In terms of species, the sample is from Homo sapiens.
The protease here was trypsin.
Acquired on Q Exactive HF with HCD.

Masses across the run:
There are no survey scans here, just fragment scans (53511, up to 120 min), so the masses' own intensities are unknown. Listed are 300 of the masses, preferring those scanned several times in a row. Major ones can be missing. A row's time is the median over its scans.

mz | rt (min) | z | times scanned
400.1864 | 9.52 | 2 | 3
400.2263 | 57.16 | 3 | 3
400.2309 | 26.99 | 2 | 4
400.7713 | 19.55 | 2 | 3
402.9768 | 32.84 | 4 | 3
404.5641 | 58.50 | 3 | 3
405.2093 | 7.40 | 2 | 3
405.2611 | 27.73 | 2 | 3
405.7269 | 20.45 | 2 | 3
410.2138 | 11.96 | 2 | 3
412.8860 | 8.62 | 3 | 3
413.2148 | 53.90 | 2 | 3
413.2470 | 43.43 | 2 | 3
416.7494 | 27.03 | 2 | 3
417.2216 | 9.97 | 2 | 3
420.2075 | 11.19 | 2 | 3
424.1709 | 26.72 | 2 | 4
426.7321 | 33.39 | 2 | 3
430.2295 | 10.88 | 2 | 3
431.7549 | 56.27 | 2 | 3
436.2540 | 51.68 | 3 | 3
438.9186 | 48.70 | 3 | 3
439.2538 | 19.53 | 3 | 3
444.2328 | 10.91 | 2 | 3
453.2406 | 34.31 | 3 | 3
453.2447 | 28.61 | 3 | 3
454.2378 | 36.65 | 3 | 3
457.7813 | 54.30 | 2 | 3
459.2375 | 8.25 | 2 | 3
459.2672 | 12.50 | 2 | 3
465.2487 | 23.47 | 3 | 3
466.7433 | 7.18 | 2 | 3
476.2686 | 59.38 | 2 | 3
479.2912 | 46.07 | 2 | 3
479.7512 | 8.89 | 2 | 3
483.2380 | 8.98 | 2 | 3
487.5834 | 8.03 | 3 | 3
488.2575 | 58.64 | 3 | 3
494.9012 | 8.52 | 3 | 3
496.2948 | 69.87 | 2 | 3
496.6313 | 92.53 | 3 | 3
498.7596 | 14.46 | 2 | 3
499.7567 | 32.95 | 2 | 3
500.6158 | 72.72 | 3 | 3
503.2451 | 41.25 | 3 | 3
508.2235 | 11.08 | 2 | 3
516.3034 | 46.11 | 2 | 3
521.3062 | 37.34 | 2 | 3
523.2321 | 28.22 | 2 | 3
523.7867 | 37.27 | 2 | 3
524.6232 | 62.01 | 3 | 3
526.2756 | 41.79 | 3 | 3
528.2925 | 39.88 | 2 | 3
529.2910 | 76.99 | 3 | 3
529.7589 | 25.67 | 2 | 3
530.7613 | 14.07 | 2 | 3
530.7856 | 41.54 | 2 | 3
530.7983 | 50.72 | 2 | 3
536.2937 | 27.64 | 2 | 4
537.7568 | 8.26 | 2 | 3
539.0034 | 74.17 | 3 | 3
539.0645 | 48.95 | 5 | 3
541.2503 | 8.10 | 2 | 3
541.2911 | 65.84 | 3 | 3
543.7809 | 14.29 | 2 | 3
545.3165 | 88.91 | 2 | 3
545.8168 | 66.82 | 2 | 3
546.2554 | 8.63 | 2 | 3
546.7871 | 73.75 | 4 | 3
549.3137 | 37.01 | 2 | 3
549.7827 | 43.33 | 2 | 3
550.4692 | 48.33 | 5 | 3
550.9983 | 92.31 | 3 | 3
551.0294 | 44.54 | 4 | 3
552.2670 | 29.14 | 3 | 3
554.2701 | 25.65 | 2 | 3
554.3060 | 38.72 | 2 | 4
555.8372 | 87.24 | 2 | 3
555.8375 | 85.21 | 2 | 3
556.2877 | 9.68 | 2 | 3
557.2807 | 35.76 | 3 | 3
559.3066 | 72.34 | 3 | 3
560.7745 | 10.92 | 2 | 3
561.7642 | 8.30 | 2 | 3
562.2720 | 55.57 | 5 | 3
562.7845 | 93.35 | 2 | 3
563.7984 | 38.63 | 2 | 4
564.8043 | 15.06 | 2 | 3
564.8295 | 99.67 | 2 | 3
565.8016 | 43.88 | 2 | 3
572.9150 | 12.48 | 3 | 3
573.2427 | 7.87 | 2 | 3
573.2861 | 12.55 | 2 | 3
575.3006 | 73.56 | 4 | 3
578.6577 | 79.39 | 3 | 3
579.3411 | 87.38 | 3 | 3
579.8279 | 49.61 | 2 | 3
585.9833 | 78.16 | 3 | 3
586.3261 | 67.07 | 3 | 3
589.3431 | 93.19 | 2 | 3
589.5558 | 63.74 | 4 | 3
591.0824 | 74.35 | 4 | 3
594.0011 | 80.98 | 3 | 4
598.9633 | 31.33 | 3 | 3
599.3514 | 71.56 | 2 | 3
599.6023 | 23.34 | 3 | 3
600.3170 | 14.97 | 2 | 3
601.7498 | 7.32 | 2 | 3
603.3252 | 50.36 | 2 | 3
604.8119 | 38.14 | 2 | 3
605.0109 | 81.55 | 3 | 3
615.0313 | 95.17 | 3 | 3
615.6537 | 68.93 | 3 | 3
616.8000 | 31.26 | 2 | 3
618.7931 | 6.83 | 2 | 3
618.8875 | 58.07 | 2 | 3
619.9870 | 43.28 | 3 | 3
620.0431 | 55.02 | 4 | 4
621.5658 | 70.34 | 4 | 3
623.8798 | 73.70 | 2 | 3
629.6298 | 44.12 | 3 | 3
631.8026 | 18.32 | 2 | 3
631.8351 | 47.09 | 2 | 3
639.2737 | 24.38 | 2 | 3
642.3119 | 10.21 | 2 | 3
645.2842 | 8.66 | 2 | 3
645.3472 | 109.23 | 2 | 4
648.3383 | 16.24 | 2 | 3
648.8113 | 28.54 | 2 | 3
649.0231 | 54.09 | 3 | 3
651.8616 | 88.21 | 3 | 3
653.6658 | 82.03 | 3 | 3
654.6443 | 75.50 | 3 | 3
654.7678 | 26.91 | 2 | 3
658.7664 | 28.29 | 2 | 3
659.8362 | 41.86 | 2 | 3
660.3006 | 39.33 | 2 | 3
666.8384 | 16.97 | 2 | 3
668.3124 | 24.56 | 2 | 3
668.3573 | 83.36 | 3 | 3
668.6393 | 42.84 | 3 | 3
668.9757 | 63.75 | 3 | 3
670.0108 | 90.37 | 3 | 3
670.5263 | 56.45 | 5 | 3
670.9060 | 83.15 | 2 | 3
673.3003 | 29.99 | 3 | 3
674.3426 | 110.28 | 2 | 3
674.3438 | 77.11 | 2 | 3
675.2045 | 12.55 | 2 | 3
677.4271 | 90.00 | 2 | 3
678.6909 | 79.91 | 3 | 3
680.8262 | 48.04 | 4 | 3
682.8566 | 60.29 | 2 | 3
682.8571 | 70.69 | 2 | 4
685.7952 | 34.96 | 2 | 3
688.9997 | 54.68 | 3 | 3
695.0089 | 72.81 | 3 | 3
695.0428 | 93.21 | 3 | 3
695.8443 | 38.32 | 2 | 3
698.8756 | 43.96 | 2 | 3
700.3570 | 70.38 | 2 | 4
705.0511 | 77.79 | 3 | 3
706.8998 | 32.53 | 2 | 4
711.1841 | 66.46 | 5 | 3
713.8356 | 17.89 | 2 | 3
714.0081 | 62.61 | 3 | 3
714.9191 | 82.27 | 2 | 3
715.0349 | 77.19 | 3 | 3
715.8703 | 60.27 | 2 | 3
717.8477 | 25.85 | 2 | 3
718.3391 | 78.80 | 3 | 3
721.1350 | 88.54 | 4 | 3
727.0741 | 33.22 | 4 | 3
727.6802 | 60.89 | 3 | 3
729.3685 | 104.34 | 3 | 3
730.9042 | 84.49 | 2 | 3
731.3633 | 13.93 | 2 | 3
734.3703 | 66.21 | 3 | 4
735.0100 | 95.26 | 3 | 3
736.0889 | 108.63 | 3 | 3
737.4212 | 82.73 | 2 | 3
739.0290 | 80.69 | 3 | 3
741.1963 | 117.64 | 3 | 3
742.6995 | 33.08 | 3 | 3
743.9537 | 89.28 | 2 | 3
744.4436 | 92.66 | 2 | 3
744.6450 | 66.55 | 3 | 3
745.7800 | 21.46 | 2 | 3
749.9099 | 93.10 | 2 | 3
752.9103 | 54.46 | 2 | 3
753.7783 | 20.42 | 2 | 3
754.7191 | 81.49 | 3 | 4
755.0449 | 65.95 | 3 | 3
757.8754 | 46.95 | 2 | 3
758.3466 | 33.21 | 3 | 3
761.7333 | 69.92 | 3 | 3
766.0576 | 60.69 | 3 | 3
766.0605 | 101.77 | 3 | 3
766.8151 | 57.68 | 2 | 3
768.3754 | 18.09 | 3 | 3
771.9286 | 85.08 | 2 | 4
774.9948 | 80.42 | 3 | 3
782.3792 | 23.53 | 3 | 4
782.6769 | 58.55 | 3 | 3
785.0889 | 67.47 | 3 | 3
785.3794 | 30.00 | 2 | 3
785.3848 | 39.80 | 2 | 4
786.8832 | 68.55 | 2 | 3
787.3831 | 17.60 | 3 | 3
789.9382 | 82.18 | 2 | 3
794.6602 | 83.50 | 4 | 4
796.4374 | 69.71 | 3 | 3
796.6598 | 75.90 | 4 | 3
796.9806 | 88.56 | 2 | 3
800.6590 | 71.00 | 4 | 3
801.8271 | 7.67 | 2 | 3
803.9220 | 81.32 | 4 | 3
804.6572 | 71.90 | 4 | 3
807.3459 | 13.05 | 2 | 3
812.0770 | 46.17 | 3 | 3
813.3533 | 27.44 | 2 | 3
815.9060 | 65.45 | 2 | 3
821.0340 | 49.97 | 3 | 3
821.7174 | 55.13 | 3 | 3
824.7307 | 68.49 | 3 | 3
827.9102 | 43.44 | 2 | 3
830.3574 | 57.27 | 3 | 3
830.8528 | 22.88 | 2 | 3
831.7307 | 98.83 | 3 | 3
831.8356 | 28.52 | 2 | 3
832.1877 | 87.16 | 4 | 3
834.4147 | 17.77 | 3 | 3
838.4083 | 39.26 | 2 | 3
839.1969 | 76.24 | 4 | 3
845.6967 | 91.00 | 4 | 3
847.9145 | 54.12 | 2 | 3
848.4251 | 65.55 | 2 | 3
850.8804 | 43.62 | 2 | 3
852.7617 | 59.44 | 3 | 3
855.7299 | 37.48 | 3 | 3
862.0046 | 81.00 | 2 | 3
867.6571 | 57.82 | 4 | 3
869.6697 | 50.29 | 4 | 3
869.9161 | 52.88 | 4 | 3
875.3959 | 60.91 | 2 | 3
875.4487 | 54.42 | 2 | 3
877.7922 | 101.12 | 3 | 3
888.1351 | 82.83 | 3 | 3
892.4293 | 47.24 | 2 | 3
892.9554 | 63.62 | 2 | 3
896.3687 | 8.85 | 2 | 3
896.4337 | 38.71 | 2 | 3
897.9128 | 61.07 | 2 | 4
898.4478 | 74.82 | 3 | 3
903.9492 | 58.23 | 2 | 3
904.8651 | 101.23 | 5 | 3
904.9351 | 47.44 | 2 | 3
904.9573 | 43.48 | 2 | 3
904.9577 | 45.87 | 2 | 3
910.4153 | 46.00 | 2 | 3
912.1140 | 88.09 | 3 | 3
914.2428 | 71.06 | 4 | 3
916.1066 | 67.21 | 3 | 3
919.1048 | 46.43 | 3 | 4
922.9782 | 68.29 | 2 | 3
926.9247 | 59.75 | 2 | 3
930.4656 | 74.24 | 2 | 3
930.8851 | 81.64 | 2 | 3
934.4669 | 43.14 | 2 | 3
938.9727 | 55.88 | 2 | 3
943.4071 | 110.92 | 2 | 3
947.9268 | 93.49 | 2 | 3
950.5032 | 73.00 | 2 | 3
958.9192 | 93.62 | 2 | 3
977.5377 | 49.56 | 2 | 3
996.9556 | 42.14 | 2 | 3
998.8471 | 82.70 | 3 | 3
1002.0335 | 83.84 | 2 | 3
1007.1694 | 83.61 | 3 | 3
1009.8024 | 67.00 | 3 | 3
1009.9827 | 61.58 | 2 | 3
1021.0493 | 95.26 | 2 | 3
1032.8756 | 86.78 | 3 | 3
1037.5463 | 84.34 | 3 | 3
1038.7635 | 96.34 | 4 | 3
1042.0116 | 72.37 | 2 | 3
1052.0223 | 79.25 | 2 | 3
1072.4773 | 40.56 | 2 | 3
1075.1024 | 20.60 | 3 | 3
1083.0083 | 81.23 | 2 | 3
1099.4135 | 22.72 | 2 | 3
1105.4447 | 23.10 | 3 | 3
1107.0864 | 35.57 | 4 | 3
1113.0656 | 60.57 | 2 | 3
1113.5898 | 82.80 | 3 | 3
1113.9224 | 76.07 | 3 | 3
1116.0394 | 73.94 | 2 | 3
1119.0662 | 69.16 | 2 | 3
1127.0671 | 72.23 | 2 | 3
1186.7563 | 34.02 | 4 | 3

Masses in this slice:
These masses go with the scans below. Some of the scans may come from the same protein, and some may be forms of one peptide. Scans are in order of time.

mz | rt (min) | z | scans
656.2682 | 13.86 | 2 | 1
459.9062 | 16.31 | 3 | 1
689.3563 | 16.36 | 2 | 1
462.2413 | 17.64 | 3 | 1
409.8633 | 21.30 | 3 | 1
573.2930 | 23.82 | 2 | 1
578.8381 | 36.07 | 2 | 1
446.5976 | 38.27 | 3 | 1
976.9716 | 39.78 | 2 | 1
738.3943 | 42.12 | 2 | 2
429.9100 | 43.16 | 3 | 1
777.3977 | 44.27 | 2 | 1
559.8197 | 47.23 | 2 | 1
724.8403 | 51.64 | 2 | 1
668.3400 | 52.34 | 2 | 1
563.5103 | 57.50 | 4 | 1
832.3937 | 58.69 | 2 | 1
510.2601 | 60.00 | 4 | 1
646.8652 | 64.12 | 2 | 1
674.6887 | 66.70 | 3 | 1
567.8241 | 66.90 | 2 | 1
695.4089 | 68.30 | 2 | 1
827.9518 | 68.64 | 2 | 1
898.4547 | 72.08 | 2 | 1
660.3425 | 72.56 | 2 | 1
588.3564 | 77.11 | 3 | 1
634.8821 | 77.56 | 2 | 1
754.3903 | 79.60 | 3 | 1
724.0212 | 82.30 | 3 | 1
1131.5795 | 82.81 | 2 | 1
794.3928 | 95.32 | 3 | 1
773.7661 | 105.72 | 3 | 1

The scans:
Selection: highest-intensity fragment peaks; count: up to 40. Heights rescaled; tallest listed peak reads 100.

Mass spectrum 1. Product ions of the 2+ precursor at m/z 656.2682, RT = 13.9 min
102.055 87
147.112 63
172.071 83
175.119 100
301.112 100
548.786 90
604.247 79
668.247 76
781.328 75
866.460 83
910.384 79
Candidate: NGETELC(cam)M(ox)EGR, near certain
Matched peaks:
  175.119 y(1)
  668.247 y(5)
  781.328 y(6)
  910.384 y(7)
  172.071 b(2)
  301.112 b(3)
  604.247 y(5)-CH4SO
  102.055 immonium E

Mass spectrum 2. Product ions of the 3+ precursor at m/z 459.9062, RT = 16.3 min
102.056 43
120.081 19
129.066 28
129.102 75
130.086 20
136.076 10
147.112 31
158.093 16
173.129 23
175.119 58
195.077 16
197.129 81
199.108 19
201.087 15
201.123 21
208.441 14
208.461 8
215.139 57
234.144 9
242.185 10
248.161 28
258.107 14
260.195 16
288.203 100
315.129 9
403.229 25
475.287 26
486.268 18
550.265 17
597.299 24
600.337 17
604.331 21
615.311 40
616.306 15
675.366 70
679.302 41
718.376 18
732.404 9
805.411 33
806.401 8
Candidate: LKQETVEM(ox)DIR, near certain
Matched peaks:
  175.119 y(1)
  288.203 y(2)
  403.229 y(3)
  550.265 y(4)
  679.302 y(5)
  242.185 b(2)
  600.337 b(5)
  158.093 y(1)-NH3
  486.268 y(4)-CH4SO
  615.311 y(5)-CH4SO
  102.056 immonium E

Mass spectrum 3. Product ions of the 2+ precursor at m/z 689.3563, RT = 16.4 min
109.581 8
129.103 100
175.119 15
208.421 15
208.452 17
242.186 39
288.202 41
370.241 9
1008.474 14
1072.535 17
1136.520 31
Same neutral mass as scan 2, in a different charge state and at about the same time. Recurring here: that scan's b(2), y(1) and y(2).
Candidate: LKQETVEM(ox)DIR, very likely
Matched peaks:
  175.119 y(1)
  288.202 y(2)
  1008.474 y(8)
  1136.520 y(9)
  242.186 b(2)
  370.241 b(3)

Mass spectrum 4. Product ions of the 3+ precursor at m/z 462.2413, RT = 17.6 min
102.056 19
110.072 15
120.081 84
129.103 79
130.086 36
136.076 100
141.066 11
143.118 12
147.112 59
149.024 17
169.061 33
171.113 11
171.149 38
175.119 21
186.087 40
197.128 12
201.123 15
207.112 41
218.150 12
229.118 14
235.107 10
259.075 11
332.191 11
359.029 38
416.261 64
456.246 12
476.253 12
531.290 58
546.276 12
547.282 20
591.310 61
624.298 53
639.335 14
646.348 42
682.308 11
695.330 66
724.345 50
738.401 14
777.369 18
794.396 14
Candidate: YKEAVVAYENAK, near certain
Matched peaks:
  147.112 y(1)
  218.150 y(2)
  332.191 y(3)
  624.298 y(5)
  695.330 y(6)
  794.396 y(7)
  547.282 y(10)²⁺
  591.310 b(5)
  129.103 y(1)-H2O
  130.086 y(1)-NH3
  201.123 y(2)-NH3
  777.369 y(7)-NH3
  456.246 prec-H2O³⁺
  102.056 immonium E
  136.076 immonium Y

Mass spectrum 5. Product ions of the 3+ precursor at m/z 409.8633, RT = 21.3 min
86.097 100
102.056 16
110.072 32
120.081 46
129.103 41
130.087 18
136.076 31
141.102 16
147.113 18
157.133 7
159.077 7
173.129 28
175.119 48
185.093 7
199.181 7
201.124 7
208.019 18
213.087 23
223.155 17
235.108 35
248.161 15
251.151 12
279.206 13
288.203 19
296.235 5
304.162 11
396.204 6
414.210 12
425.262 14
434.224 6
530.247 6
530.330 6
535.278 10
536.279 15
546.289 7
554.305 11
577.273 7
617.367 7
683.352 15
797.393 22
Candidate: APDFNEEHLR, near certain
Matched peaks:
  175.119 y(1)
  288.203 y(2)
  425.262 y(3)
  554.305 y(4)
  683.352 y(5)
  797.393 y(6)
  530.247 y(8)²⁺
  141.102 a(2)
  185.093 int(PD-CO)
  213.087 int(PD)
  223.155 int(HL-CO)
  251.151 int(HL)
  86.097 immonium L/I
  102.056 immonium E
  110.072 immonium H
  120.081 immonium F

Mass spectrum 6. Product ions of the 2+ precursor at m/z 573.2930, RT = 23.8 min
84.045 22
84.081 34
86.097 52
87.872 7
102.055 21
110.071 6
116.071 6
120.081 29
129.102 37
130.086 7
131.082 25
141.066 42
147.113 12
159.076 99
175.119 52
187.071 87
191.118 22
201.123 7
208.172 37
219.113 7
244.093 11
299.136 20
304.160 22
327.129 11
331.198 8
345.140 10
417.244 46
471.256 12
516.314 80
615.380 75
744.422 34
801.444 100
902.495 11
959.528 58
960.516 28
Candidate: GEGTGEVVLER, near certain
Matched peaks:
  175.119 y(1)
  304.160 y(2)
  417.244 y(3)
  516.314 y(4)
  615.380 y(5)
  744.422 y(6)
  801.444 y(7)
  902.495 y(8)
  187.071 b(2)
  244.093 b(3)
  345.140 b(4)
  471.256 y(9)-H2O²⁺
  327.129 b(4)-H2O
  159.076 a(2)
  84.045 immonium E-H2O
  86.097 immonium L/I
  102.055 immonium E

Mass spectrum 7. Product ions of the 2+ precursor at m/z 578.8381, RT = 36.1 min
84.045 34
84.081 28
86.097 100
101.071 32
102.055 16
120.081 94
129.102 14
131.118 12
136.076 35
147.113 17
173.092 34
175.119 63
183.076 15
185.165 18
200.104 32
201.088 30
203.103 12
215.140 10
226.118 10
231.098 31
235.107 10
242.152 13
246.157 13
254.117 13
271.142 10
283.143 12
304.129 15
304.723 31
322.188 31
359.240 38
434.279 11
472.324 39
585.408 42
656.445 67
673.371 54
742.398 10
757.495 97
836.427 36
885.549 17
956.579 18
Candidate: EAAQTAIIIAR, near certain
Matched peaks:
  175.119 y(1)
  246.157 y(2)
  359.240 y(3)
  472.324 y(4)
  585.408 y(5)
  656.445 y(6)
  757.495 y(7)
  885.549 y(8)
  956.579 y(9)
  201.088 b(2)
  434.279 y(8)-H2O²⁺
  183.076 b(2)-H2O
  254.117 b(3)-H2O
  102.055 a(1)
  173.092 a(2)
  200.104 int(AQ)
  271.142 int(AAQ)
  84.045 immonium E-H2O
  86.097 immonium L/I
  101.071 immonium Q

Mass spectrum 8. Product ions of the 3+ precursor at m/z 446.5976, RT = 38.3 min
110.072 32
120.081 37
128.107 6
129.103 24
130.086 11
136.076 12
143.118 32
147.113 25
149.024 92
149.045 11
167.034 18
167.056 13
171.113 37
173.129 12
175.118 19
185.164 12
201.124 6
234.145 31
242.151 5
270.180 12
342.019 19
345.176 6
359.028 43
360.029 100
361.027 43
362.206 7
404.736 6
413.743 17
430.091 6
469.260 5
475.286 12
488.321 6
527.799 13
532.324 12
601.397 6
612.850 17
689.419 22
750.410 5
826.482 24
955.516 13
Candidate: IGIVEHTLLQSK, near certain
Matched peaks:
  147.113 y(1)
  234.145 y(2)
  362.206 y(3)
  475.286 y(4)
  689.419 y(6)
  826.482 y(7)
  413.743 y(7)²⁺
  955.516 y(8)
  527.799 y(9)²⁺
  612.850 y(11)²⁺
  171.113 b(2)
  750.410 b(7)
  129.103 y(1)-H2O
  130.086 y(1)-NH3
  345.176 y(3)-NH3
  404.736 y(7)-H2O²⁺
  469.260 y(8)-H2O²⁺
  143.118 a(2)
  270.180 int(GIV)
  110.072 immonium H

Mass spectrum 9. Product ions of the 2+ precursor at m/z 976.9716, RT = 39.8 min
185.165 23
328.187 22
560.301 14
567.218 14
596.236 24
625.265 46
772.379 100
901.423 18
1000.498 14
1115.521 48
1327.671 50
Candidate: unknown

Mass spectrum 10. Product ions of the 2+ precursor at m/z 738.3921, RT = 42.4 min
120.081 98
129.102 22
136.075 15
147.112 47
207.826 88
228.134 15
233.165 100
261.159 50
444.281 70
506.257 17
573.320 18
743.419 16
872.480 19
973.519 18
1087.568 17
Candidate: FLQNTEGIEPTVK, near certain
Matched peaks:
  147.112 y(1)
  444.281 y(4)
  573.320 y(5)
  743.419 y(7)
  872.480 y(8)
  973.519 y(9)
  1087.568 y(10)
  261.159 b(2)
  129.102 y(1)-H2O
  233.165 a(2)
  120.081 immonium F

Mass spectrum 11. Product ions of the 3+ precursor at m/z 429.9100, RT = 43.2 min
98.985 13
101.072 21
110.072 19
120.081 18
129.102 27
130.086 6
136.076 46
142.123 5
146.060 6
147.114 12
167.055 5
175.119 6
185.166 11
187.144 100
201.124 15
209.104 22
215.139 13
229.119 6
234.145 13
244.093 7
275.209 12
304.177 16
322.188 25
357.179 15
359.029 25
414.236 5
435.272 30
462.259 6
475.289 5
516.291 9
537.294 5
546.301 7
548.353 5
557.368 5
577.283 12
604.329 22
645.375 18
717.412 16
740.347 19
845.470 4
Candidate: TILDQLEAEKK, near certain
Matched peaks:
  147.114 y(1)
  275.209 y(2)
  475.289 y(4)
  604.329 y(5)
  717.412 y(6)
  845.470 y(7)
  537.294 y(9)²⁺
  215.139 b(2)
  129.102 y(1)-H2O
  130.086 y(1)-NH3
  414.236 y(7)-H2O²⁺
  187.144 a(2)
  357.179 int(LDQ)
  101.072 immonium Q

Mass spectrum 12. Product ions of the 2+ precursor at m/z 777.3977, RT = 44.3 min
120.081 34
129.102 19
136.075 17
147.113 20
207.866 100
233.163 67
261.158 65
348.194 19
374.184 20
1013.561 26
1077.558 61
Candidate: IFSEPGSLSM(ox)ATVAK, very likely
Matched peaks:
  147.113 y(1)
  1077.558 y(11)
  261.158 b(2)
  348.194 b(3)
  129.102 y(1)-H2O
  1013.561 y(11)-CH4SO
  233.163 a(2)
  120.081 immonium F

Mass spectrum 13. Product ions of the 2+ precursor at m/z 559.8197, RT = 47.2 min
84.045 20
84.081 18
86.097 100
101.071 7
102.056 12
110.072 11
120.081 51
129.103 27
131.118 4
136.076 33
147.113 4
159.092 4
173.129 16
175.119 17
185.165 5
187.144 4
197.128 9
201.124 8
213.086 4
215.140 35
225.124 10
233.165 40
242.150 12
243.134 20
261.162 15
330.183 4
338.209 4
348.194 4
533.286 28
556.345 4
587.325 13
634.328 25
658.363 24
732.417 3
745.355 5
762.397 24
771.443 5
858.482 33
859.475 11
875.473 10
Candidate: FLSLAGNQIR, near certain
Matched peaks:
  175.119 y(1)
  587.325 y(5)
  658.363 y(6)
  771.443 y(7)
  858.482 y(8)
  261.162 b(2)
  348.194 b(3)
  330.183 b(3)-H2O
  233.165 a(2)
  173.129 int(LS-CO)
  201.124 int(LS)
  242.150 int(QI)
  84.045 immonium Q-NH3
  86.097 immonium L/I
  101.071 immonium Q
  120.081 immonium F

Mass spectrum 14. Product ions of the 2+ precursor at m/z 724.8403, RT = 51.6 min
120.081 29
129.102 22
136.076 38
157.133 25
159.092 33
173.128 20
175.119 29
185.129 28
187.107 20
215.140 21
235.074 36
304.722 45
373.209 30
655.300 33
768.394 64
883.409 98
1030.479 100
Candidate: IASM(ox)FDLTSEYR, near certain
Matched peaks:
  175.119 y(1)
  655.300 y(5)
  768.394 y(6)
  883.409 y(7)
  1030.479 y(8)
  185.129 b(2)
  157.133 a(2)
  215.140 int(LT)
  235.074 int(SM(ox))
  120.081 immonium F
  136.076 immonium Y

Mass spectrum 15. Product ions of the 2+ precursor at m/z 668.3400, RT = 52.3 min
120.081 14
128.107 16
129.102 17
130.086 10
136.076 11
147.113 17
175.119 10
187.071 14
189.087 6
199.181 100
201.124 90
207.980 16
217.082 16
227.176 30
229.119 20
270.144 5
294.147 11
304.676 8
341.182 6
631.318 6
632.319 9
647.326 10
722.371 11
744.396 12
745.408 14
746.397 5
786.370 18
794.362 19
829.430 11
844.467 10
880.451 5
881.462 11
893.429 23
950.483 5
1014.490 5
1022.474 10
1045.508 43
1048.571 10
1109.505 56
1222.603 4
Candidate: LLSEVM(ox)EELEK, near certain
Matched peaks:
  147.113 y(1)
  647.326 y(5)
  794.362 y(6)
  893.429 y(7)
  1022.474 y(8)
  1109.505 y(9)
  227.176 b(2)
  129.102 y(1)-H2O
  130.086 y(1)-NH3
  829.430 y(7)-CH4SO
  1045.508 y(9)-CH4SO
  199.181 a(2)

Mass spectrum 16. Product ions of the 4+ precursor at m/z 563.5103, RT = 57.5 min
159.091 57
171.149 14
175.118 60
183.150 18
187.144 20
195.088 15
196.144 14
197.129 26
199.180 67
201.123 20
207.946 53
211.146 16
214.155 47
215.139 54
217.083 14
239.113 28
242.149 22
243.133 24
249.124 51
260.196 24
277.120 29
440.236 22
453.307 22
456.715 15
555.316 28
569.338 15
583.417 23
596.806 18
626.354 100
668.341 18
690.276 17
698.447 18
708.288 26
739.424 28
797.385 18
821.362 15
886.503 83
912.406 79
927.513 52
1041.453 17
Candidate: SDM(ox)KETIFELEDEVEQHR, very likely
Matched peaks:
  175.118 y(1)
  440.236 y(3)
  668.341 y(5)
  797.385 y(6)
  912.406 y(7)
  456.715 y(7)²⁺
  1041.453 y(8)
  708.288 b(6)
  821.362 b(7)
  690.276 b(6)-H2O

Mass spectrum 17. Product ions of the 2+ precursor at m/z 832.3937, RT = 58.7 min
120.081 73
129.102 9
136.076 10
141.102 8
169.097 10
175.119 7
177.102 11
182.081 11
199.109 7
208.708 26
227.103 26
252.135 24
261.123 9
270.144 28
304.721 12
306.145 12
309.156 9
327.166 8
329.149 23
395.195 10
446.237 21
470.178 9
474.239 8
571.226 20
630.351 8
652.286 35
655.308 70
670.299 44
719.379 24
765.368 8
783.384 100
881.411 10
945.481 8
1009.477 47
Candidate: NM(ox)HATVIPEPATGFY, near certain
Matched peaks:
  182.081 y(1)
  329.149 y(2)
  655.308 y(6)
  881.411 y(8)
  470.178 b(4)
  571.226 b(5)
  670.299 b(6)
  783.384 b(7)
  1009.477 b(9)
  652.286 b(6)-H2O
  719.379 b(7)-CH4SO
  765.368 b(7)-H2O
  945.481 b(9)-CH4SO
  141.102 int(PA-CO)
  169.097 int(PA)
  199.109 int(PE-CO)
  227.103 int(PE)
  252.135 int(PAT-H2O)
  270.144 int(PAT)
  306.145 int(TGF)
  327.166 int(PATG)
  395.195 int(PEPA)
  120.081 immonium F
  136.076 immonium Y

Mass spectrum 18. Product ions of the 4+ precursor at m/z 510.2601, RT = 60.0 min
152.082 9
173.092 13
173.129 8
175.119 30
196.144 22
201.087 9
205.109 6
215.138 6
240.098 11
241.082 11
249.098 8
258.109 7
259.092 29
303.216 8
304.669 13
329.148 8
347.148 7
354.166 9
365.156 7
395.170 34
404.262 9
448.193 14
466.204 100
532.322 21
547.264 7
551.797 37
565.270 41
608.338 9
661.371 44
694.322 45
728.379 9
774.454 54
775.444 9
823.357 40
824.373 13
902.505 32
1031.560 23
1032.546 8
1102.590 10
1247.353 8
Candidate: THC(cam)VVPELIIGNGYYFR, very likely
Matched peaks:
  175.119 y(1)
  1102.590 y(9)
  551.797 y(9)²⁺
  608.338 y(10)²⁺
  694.322 b(6)
  1031.560 b(9)-H2O

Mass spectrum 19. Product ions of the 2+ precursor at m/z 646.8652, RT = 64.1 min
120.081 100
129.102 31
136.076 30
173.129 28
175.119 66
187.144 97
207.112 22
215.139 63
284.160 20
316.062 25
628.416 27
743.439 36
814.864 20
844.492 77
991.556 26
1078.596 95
Candidate: LTSFTDLQVIR, near certain
Matched peaks:
  175.119 y(1)
  628.416 y(5)
  743.439 y(6)
  844.492 y(7)
  991.556 y(8)
  1078.596 y(9)
  215.139 b(2)
  284.160 b(3)-H2O
  187.144 a(2)
  120.081 immonium F

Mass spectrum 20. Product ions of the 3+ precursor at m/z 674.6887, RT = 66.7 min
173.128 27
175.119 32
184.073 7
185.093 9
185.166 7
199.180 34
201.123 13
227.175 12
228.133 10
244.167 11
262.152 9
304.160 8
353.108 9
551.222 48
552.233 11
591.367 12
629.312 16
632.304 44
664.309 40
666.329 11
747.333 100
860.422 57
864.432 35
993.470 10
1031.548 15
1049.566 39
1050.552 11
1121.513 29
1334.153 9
Candidate: VQLHLIESEILDAQEER, near certain
Matched peaks:
  175.119 y(1)
  304.160 y(2)
  632.304 y(5)
  747.333 y(6)
  860.422 y(7)
  228.133 b(2)
  591.367 b(5)
  1049.566 b(9)
  1031.548 b(9)-H2O
  199.180 int(LI-CO)
  227.175 int(LI)

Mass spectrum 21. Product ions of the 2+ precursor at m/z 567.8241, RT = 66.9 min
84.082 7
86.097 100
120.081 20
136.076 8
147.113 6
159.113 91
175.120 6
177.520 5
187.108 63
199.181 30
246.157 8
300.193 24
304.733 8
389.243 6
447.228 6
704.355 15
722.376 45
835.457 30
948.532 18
Candidate: SVLIGEFLEK, near certain
Matched peaks:
  147.113 y(1)
  389.243 y(3)
  722.376 y(6)
  835.457 y(7)
  187.108 b(2)
  300.193 b(3)
  159.113 a(2)
  447.228 int(IGEF)
  84.082 immonium K-NH3
  86.097 immonium L/I
  120.081 immonium F

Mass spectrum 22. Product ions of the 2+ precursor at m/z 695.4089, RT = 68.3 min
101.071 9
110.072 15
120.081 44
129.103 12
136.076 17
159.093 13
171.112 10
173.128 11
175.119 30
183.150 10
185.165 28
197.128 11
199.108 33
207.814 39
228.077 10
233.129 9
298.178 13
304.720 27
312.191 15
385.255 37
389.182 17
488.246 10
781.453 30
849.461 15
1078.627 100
Candidate: TPIPVTPALDPLR, very likely
Matched peaks:
  175.119 y(1)
  385.255 y(3)
  781.453 y(7)
  1078.627 y(10)
  199.108 b(2)
  312.191 b(3)
  171.112 a(2)
  197.128 int(PV)
  298.178 int(PVT)

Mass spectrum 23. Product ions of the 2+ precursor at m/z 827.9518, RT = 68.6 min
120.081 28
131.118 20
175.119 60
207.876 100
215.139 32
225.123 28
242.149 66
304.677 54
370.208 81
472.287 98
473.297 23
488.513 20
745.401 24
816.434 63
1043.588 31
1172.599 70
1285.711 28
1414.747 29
Candidate: IQQIENLAC(cam)IPSLR, near certain
Matched peaks:
  175.119 y(1)
  472.287 y(4)
  745.401 y(6)
  816.434 y(7)
  1172.599 y(10)
  242.149 b(2)
  370.208 b(3)
  225.123 b(2)-NH3

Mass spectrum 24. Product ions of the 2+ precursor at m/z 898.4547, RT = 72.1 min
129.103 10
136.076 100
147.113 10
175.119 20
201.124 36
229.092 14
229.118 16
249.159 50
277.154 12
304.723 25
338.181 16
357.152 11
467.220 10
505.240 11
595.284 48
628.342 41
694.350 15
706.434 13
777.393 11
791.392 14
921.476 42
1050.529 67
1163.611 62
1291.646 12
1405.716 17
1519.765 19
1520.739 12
Candidate: YINNQLENLVQEYR, near certain
Matched peaks:
  175.119 y(1)
  338.181 y(2)
  467.220 y(3)
  595.284 y(4)
  694.350 y(5)
  921.476 y(7)
  1050.529 y(8)
  1163.611 y(9)
  1291.646 y(10)
  1405.716 y(11)
  1519.765 y(12)
  277.154 b(2)
  505.240 b(4)
  249.159 a(2)
  229.092 int(NN)
  357.152 int(NNQ)
  136.076 immonium Y

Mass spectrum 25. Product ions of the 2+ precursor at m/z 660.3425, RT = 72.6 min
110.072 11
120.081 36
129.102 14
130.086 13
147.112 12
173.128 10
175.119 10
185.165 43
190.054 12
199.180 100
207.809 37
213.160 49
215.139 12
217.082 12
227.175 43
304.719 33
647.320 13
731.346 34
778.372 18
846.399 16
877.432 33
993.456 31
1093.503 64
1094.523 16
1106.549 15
Compared with scan 15, the neutral mass is about 16.00 Da lighter. Recurring here: that scan's b(2), y(1) and y(5). Shifted by that mass: scan 15's y(6) to 778.372, y(7) to 877.432, y(9) to 1093.503.
Candidate: LLSEVMEELEK, near certain
Matched peaks:
  147.112 y(1)
  647.320 y(5)
  778.372 y(6)
  877.432 y(7)
  1093.503 y(9)
  227.175 b(2)
  129.102 y(1)-H2O
  130.086 y(1)-NH3
  199.180 a(2)
  217.082 int(SE)

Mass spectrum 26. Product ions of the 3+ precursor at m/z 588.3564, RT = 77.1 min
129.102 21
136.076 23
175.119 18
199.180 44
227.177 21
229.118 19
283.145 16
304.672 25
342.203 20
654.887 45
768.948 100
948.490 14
Candidate: LLDIAGNLLERPLVAR, very likely
Matched peaks:
  175.119 y(1)
  654.887 y(12)²⁺
  768.948 y(14)²⁺
  227.177 b(2)
  342.203 b(3)
  199.180 a(2)
  229.118 int(LD)

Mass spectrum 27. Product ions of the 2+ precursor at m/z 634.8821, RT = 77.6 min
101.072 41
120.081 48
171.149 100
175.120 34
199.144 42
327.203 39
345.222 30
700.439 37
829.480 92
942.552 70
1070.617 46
Candidate: VVQLEELLAVR, near certain
Matched peaks:
  175.120 y(1)
  345.222 y(3)
  700.439 y(6)
  829.480 y(7)
  942.552 y(8)
  1070.617 y(9)
  199.144 b(2)
  327.203 b(3)
  171.149 a(2)
  101.072 immonium Q

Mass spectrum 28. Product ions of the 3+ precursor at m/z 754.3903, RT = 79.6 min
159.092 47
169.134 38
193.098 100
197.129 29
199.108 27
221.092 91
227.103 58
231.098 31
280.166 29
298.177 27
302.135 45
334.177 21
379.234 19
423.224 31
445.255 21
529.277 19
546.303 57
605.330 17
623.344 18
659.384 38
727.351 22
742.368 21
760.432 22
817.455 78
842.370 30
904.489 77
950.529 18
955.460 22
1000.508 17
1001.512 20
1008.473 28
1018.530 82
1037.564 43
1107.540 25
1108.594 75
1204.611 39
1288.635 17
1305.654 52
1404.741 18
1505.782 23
Candidate: GYLPEPVTVTWNSGTLTNGVR, near certain
Matched peaks:
  445.255 y(4)
  546.303 y(5)
  659.384 y(6)
  760.432 y(7)
  817.455 y(8)
  904.489 y(9)
  1018.530 y(10)
  1204.611 y(11)
  1305.654 y(12)
  1404.741 y(13)
  1505.782 y(14)
  221.092 b(2)
  334.177 b(3)
  529.277 y(5)-NH3
  1000.508 y(10)-H2O
  1001.512 y(10)-NH3
  1288.635 y(12)-NH3
  193.098 a(2)
  169.134 int(PV-CO)
  197.129 int(PV)
  199.108 int(PE-CO)
  227.103 int(PE)
  280.166 int(PVT-H2O)
  298.177 int(PVT)
  423.224 int(PEPV)
  623.344 int(PEPVTV)
  159.092 immonium W

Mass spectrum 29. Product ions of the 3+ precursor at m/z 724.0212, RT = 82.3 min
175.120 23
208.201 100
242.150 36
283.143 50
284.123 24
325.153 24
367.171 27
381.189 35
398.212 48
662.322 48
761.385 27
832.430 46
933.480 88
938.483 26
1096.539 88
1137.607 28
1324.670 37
Candidate: SSGPEFLQEVYTAVTYHNK, very likely
Matched peaks:
  398.212 y(3)
  662.322 y(5)
  761.385 y(6)
  832.430 y(7)
  933.480 y(8)
  1096.539 y(9)
  1324.670 y(11)
  381.189 y(3)-NH3
  242.150 int(LQ)
  284.123 int(GPE)

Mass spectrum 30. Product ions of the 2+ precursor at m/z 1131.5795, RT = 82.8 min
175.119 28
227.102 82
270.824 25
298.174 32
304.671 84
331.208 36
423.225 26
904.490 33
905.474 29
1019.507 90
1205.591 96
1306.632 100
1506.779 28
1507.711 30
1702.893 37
Relative to scan 28, this peptide measures about 1.00 Da heavier. Shifted by that mass: that scan's y(9) to 905.474, y(10) to 1019.507, y(11) to 1205.591, y(12) to 1306.632, y(14) to 1506.779.
Candidate: GYLPEPVTVTWNSGTLTN(deam)GVR, very likely
Matched peaks:
  175.119 y(1)
  331.208 y(3)
  905.474 y(9)
  1019.507 y(10)
  1205.591 y(11)
  1306.632 y(12)
  1506.779 y(14)
  1702.893 y(16)
  227.102 int(PE)
  298.174 int(PVT)
  423.225 int(PEPV)

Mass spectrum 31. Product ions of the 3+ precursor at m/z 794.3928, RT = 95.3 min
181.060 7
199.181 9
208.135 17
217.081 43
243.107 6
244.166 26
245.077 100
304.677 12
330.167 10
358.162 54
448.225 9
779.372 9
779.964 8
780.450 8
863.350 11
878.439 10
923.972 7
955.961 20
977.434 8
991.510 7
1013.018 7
Candidate: DELLTNQLIDHLLGENDGM(ox)PK, very likely
Matched peaks:
  244.166 y(2)
  448.225 y(4)
  863.350 y(8)
  955.961 y(17)²⁺
  245.077 b(2)
  358.162 b(3)
  923.972 y(17)-CH4SO²⁺
  217.081 a(2)
  330.167 a(3)

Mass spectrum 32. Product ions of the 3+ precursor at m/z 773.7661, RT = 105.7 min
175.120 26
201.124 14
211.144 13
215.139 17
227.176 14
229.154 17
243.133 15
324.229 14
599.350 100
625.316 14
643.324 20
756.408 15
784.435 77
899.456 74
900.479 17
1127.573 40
Candidate: ELVTEALPLLLDLDGQPVVER, very likely
Matched peaks:
  175.120 y(1)
  599.350 y(5)
  784.435 y(7)
  899.456 y(8)
  1127.573 y(10)
  243.133 b(2)
  643.324 b(6)
  756.408 b(7)
  625.316 b(6)-H2O
  215.139 a(2)
  201.124 int(VT)
  211.144 int(LP)
  227.176 int(LL)
  324.229 int(LPL)

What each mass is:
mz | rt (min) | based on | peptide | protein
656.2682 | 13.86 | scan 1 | NGETELC(cam)M(ox)EGR | AHSA1
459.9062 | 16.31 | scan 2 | LKQETVEM(ox)DIR | IFT57
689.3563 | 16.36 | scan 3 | LKQETVEM(ox)DIR | IFT57
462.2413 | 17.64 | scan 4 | YKEAVVAYENAK | WDR19
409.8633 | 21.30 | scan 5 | APDFNEEHLR | DOCK8
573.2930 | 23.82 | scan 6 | GEGTGEVVLER | IFT57
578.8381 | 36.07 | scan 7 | EAAQTAIIIAR | WDR19
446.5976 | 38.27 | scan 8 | IGIVEHTLLQSK | IFT57
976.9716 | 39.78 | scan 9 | unlabelled | -
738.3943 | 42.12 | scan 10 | FLQNTEGIEPTVK | DNAH9
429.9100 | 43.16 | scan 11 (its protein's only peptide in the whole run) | TILDQLEAEKK | NME9 (rests on one peptide)
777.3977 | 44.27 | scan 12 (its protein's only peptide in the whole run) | IFSEPGSLSM(ox)ATVAK | GRTP1 (rests on one peptide)
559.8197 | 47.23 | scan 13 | FLSLAGNQIR | LRRC46
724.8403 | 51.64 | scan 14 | IASM(ox)FDLTSEYR | DOCK8
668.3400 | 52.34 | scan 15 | LLSEVM(ox)EELEK | IFT57
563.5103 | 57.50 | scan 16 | SDM(ox)KETIFELEDEVEQHR | SPECC1L
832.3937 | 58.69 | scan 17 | NM(ox)HATVIPEPATGFY | IFT57
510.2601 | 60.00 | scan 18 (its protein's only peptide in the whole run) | THC(cam)VVPELIIGNGYYFR | MYBPC3 (rests on one peptide)
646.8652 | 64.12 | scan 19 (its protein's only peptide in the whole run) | LTSFTDLQVIR | DNAI4 (rests on one peptide)
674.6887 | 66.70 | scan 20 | VQLHLIESEILDAQEER | WDR19
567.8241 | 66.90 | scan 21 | SVLIGEFLEK | RNMT
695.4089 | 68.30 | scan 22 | TPIPVTPALDPLR | DNAH9
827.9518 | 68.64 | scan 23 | IQQIENLAC(cam)IPSLR | LRRC46
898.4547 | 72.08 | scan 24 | YINNQLENLVQEYR | IFT57
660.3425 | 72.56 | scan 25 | LLSEVMEELEK | IFT57
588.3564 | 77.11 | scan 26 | LLDIAGNLLERPLVAR | DNAH9
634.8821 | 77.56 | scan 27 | VVQLEELLAVR | DNAH9 (or a close relative)
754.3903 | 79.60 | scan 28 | GYLPEPVTVTWNSGTLTNGVR | -
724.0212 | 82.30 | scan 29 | SSGPEFLQEVYTAVTYHNK | DOCK8
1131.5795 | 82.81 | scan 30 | GYLPEPVTVTWNSGTLTN(deam)GVR | -
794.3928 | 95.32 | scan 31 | DELLTNQLIDHLLGENDGM(ox)PK | WDR19
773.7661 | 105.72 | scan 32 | ELVTEALPLLLDLDGQPVVER | LRRC46

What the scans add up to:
- Scans 2, 3, 6, 8, 15, 17, 24 and 25: 6 peptides of Intraflagellar transport protein 57 homolog (IFT57, Q9NWB7). These scans cover residues 22-32, 306-319, 345-355, 383-405 and 415-429 of its 429 residues.
- Scans 4, 7, 20 and 31: 4 peptides of WD repeat-containing protein 19 (WDR19, Q8NEZ3). These scans cover residues 448-464, 911-922, 1067-1087 and 1104-1114 of its 1342 residues.
- Scans 5, 14 and 29: 3 peptides of Dedicator of cytokinesis protein 8 (DOCK8, Q8NF50). These scans cover residues 605-623, 1143-1154 and 1562-1571 of its 2099 residues.
- Scans 10, 22, 26 and 27: 4 peptides of Dynein axonemal heavy chain 9 (DNAH9, Q9NYC9). These scans cover residues 546-561, 2134-2144, 2996-3008 and 3415-3427 of its 4486 residues. 1 of the peptides could also come from a close relative.
- Scans 13, 23 and 32: 3 peptides of Leucine-rich repeat-containing protein 46 (LRRC46, Q96FV0). These scans cover residues 78-101 and 152-172 of its 321 residues.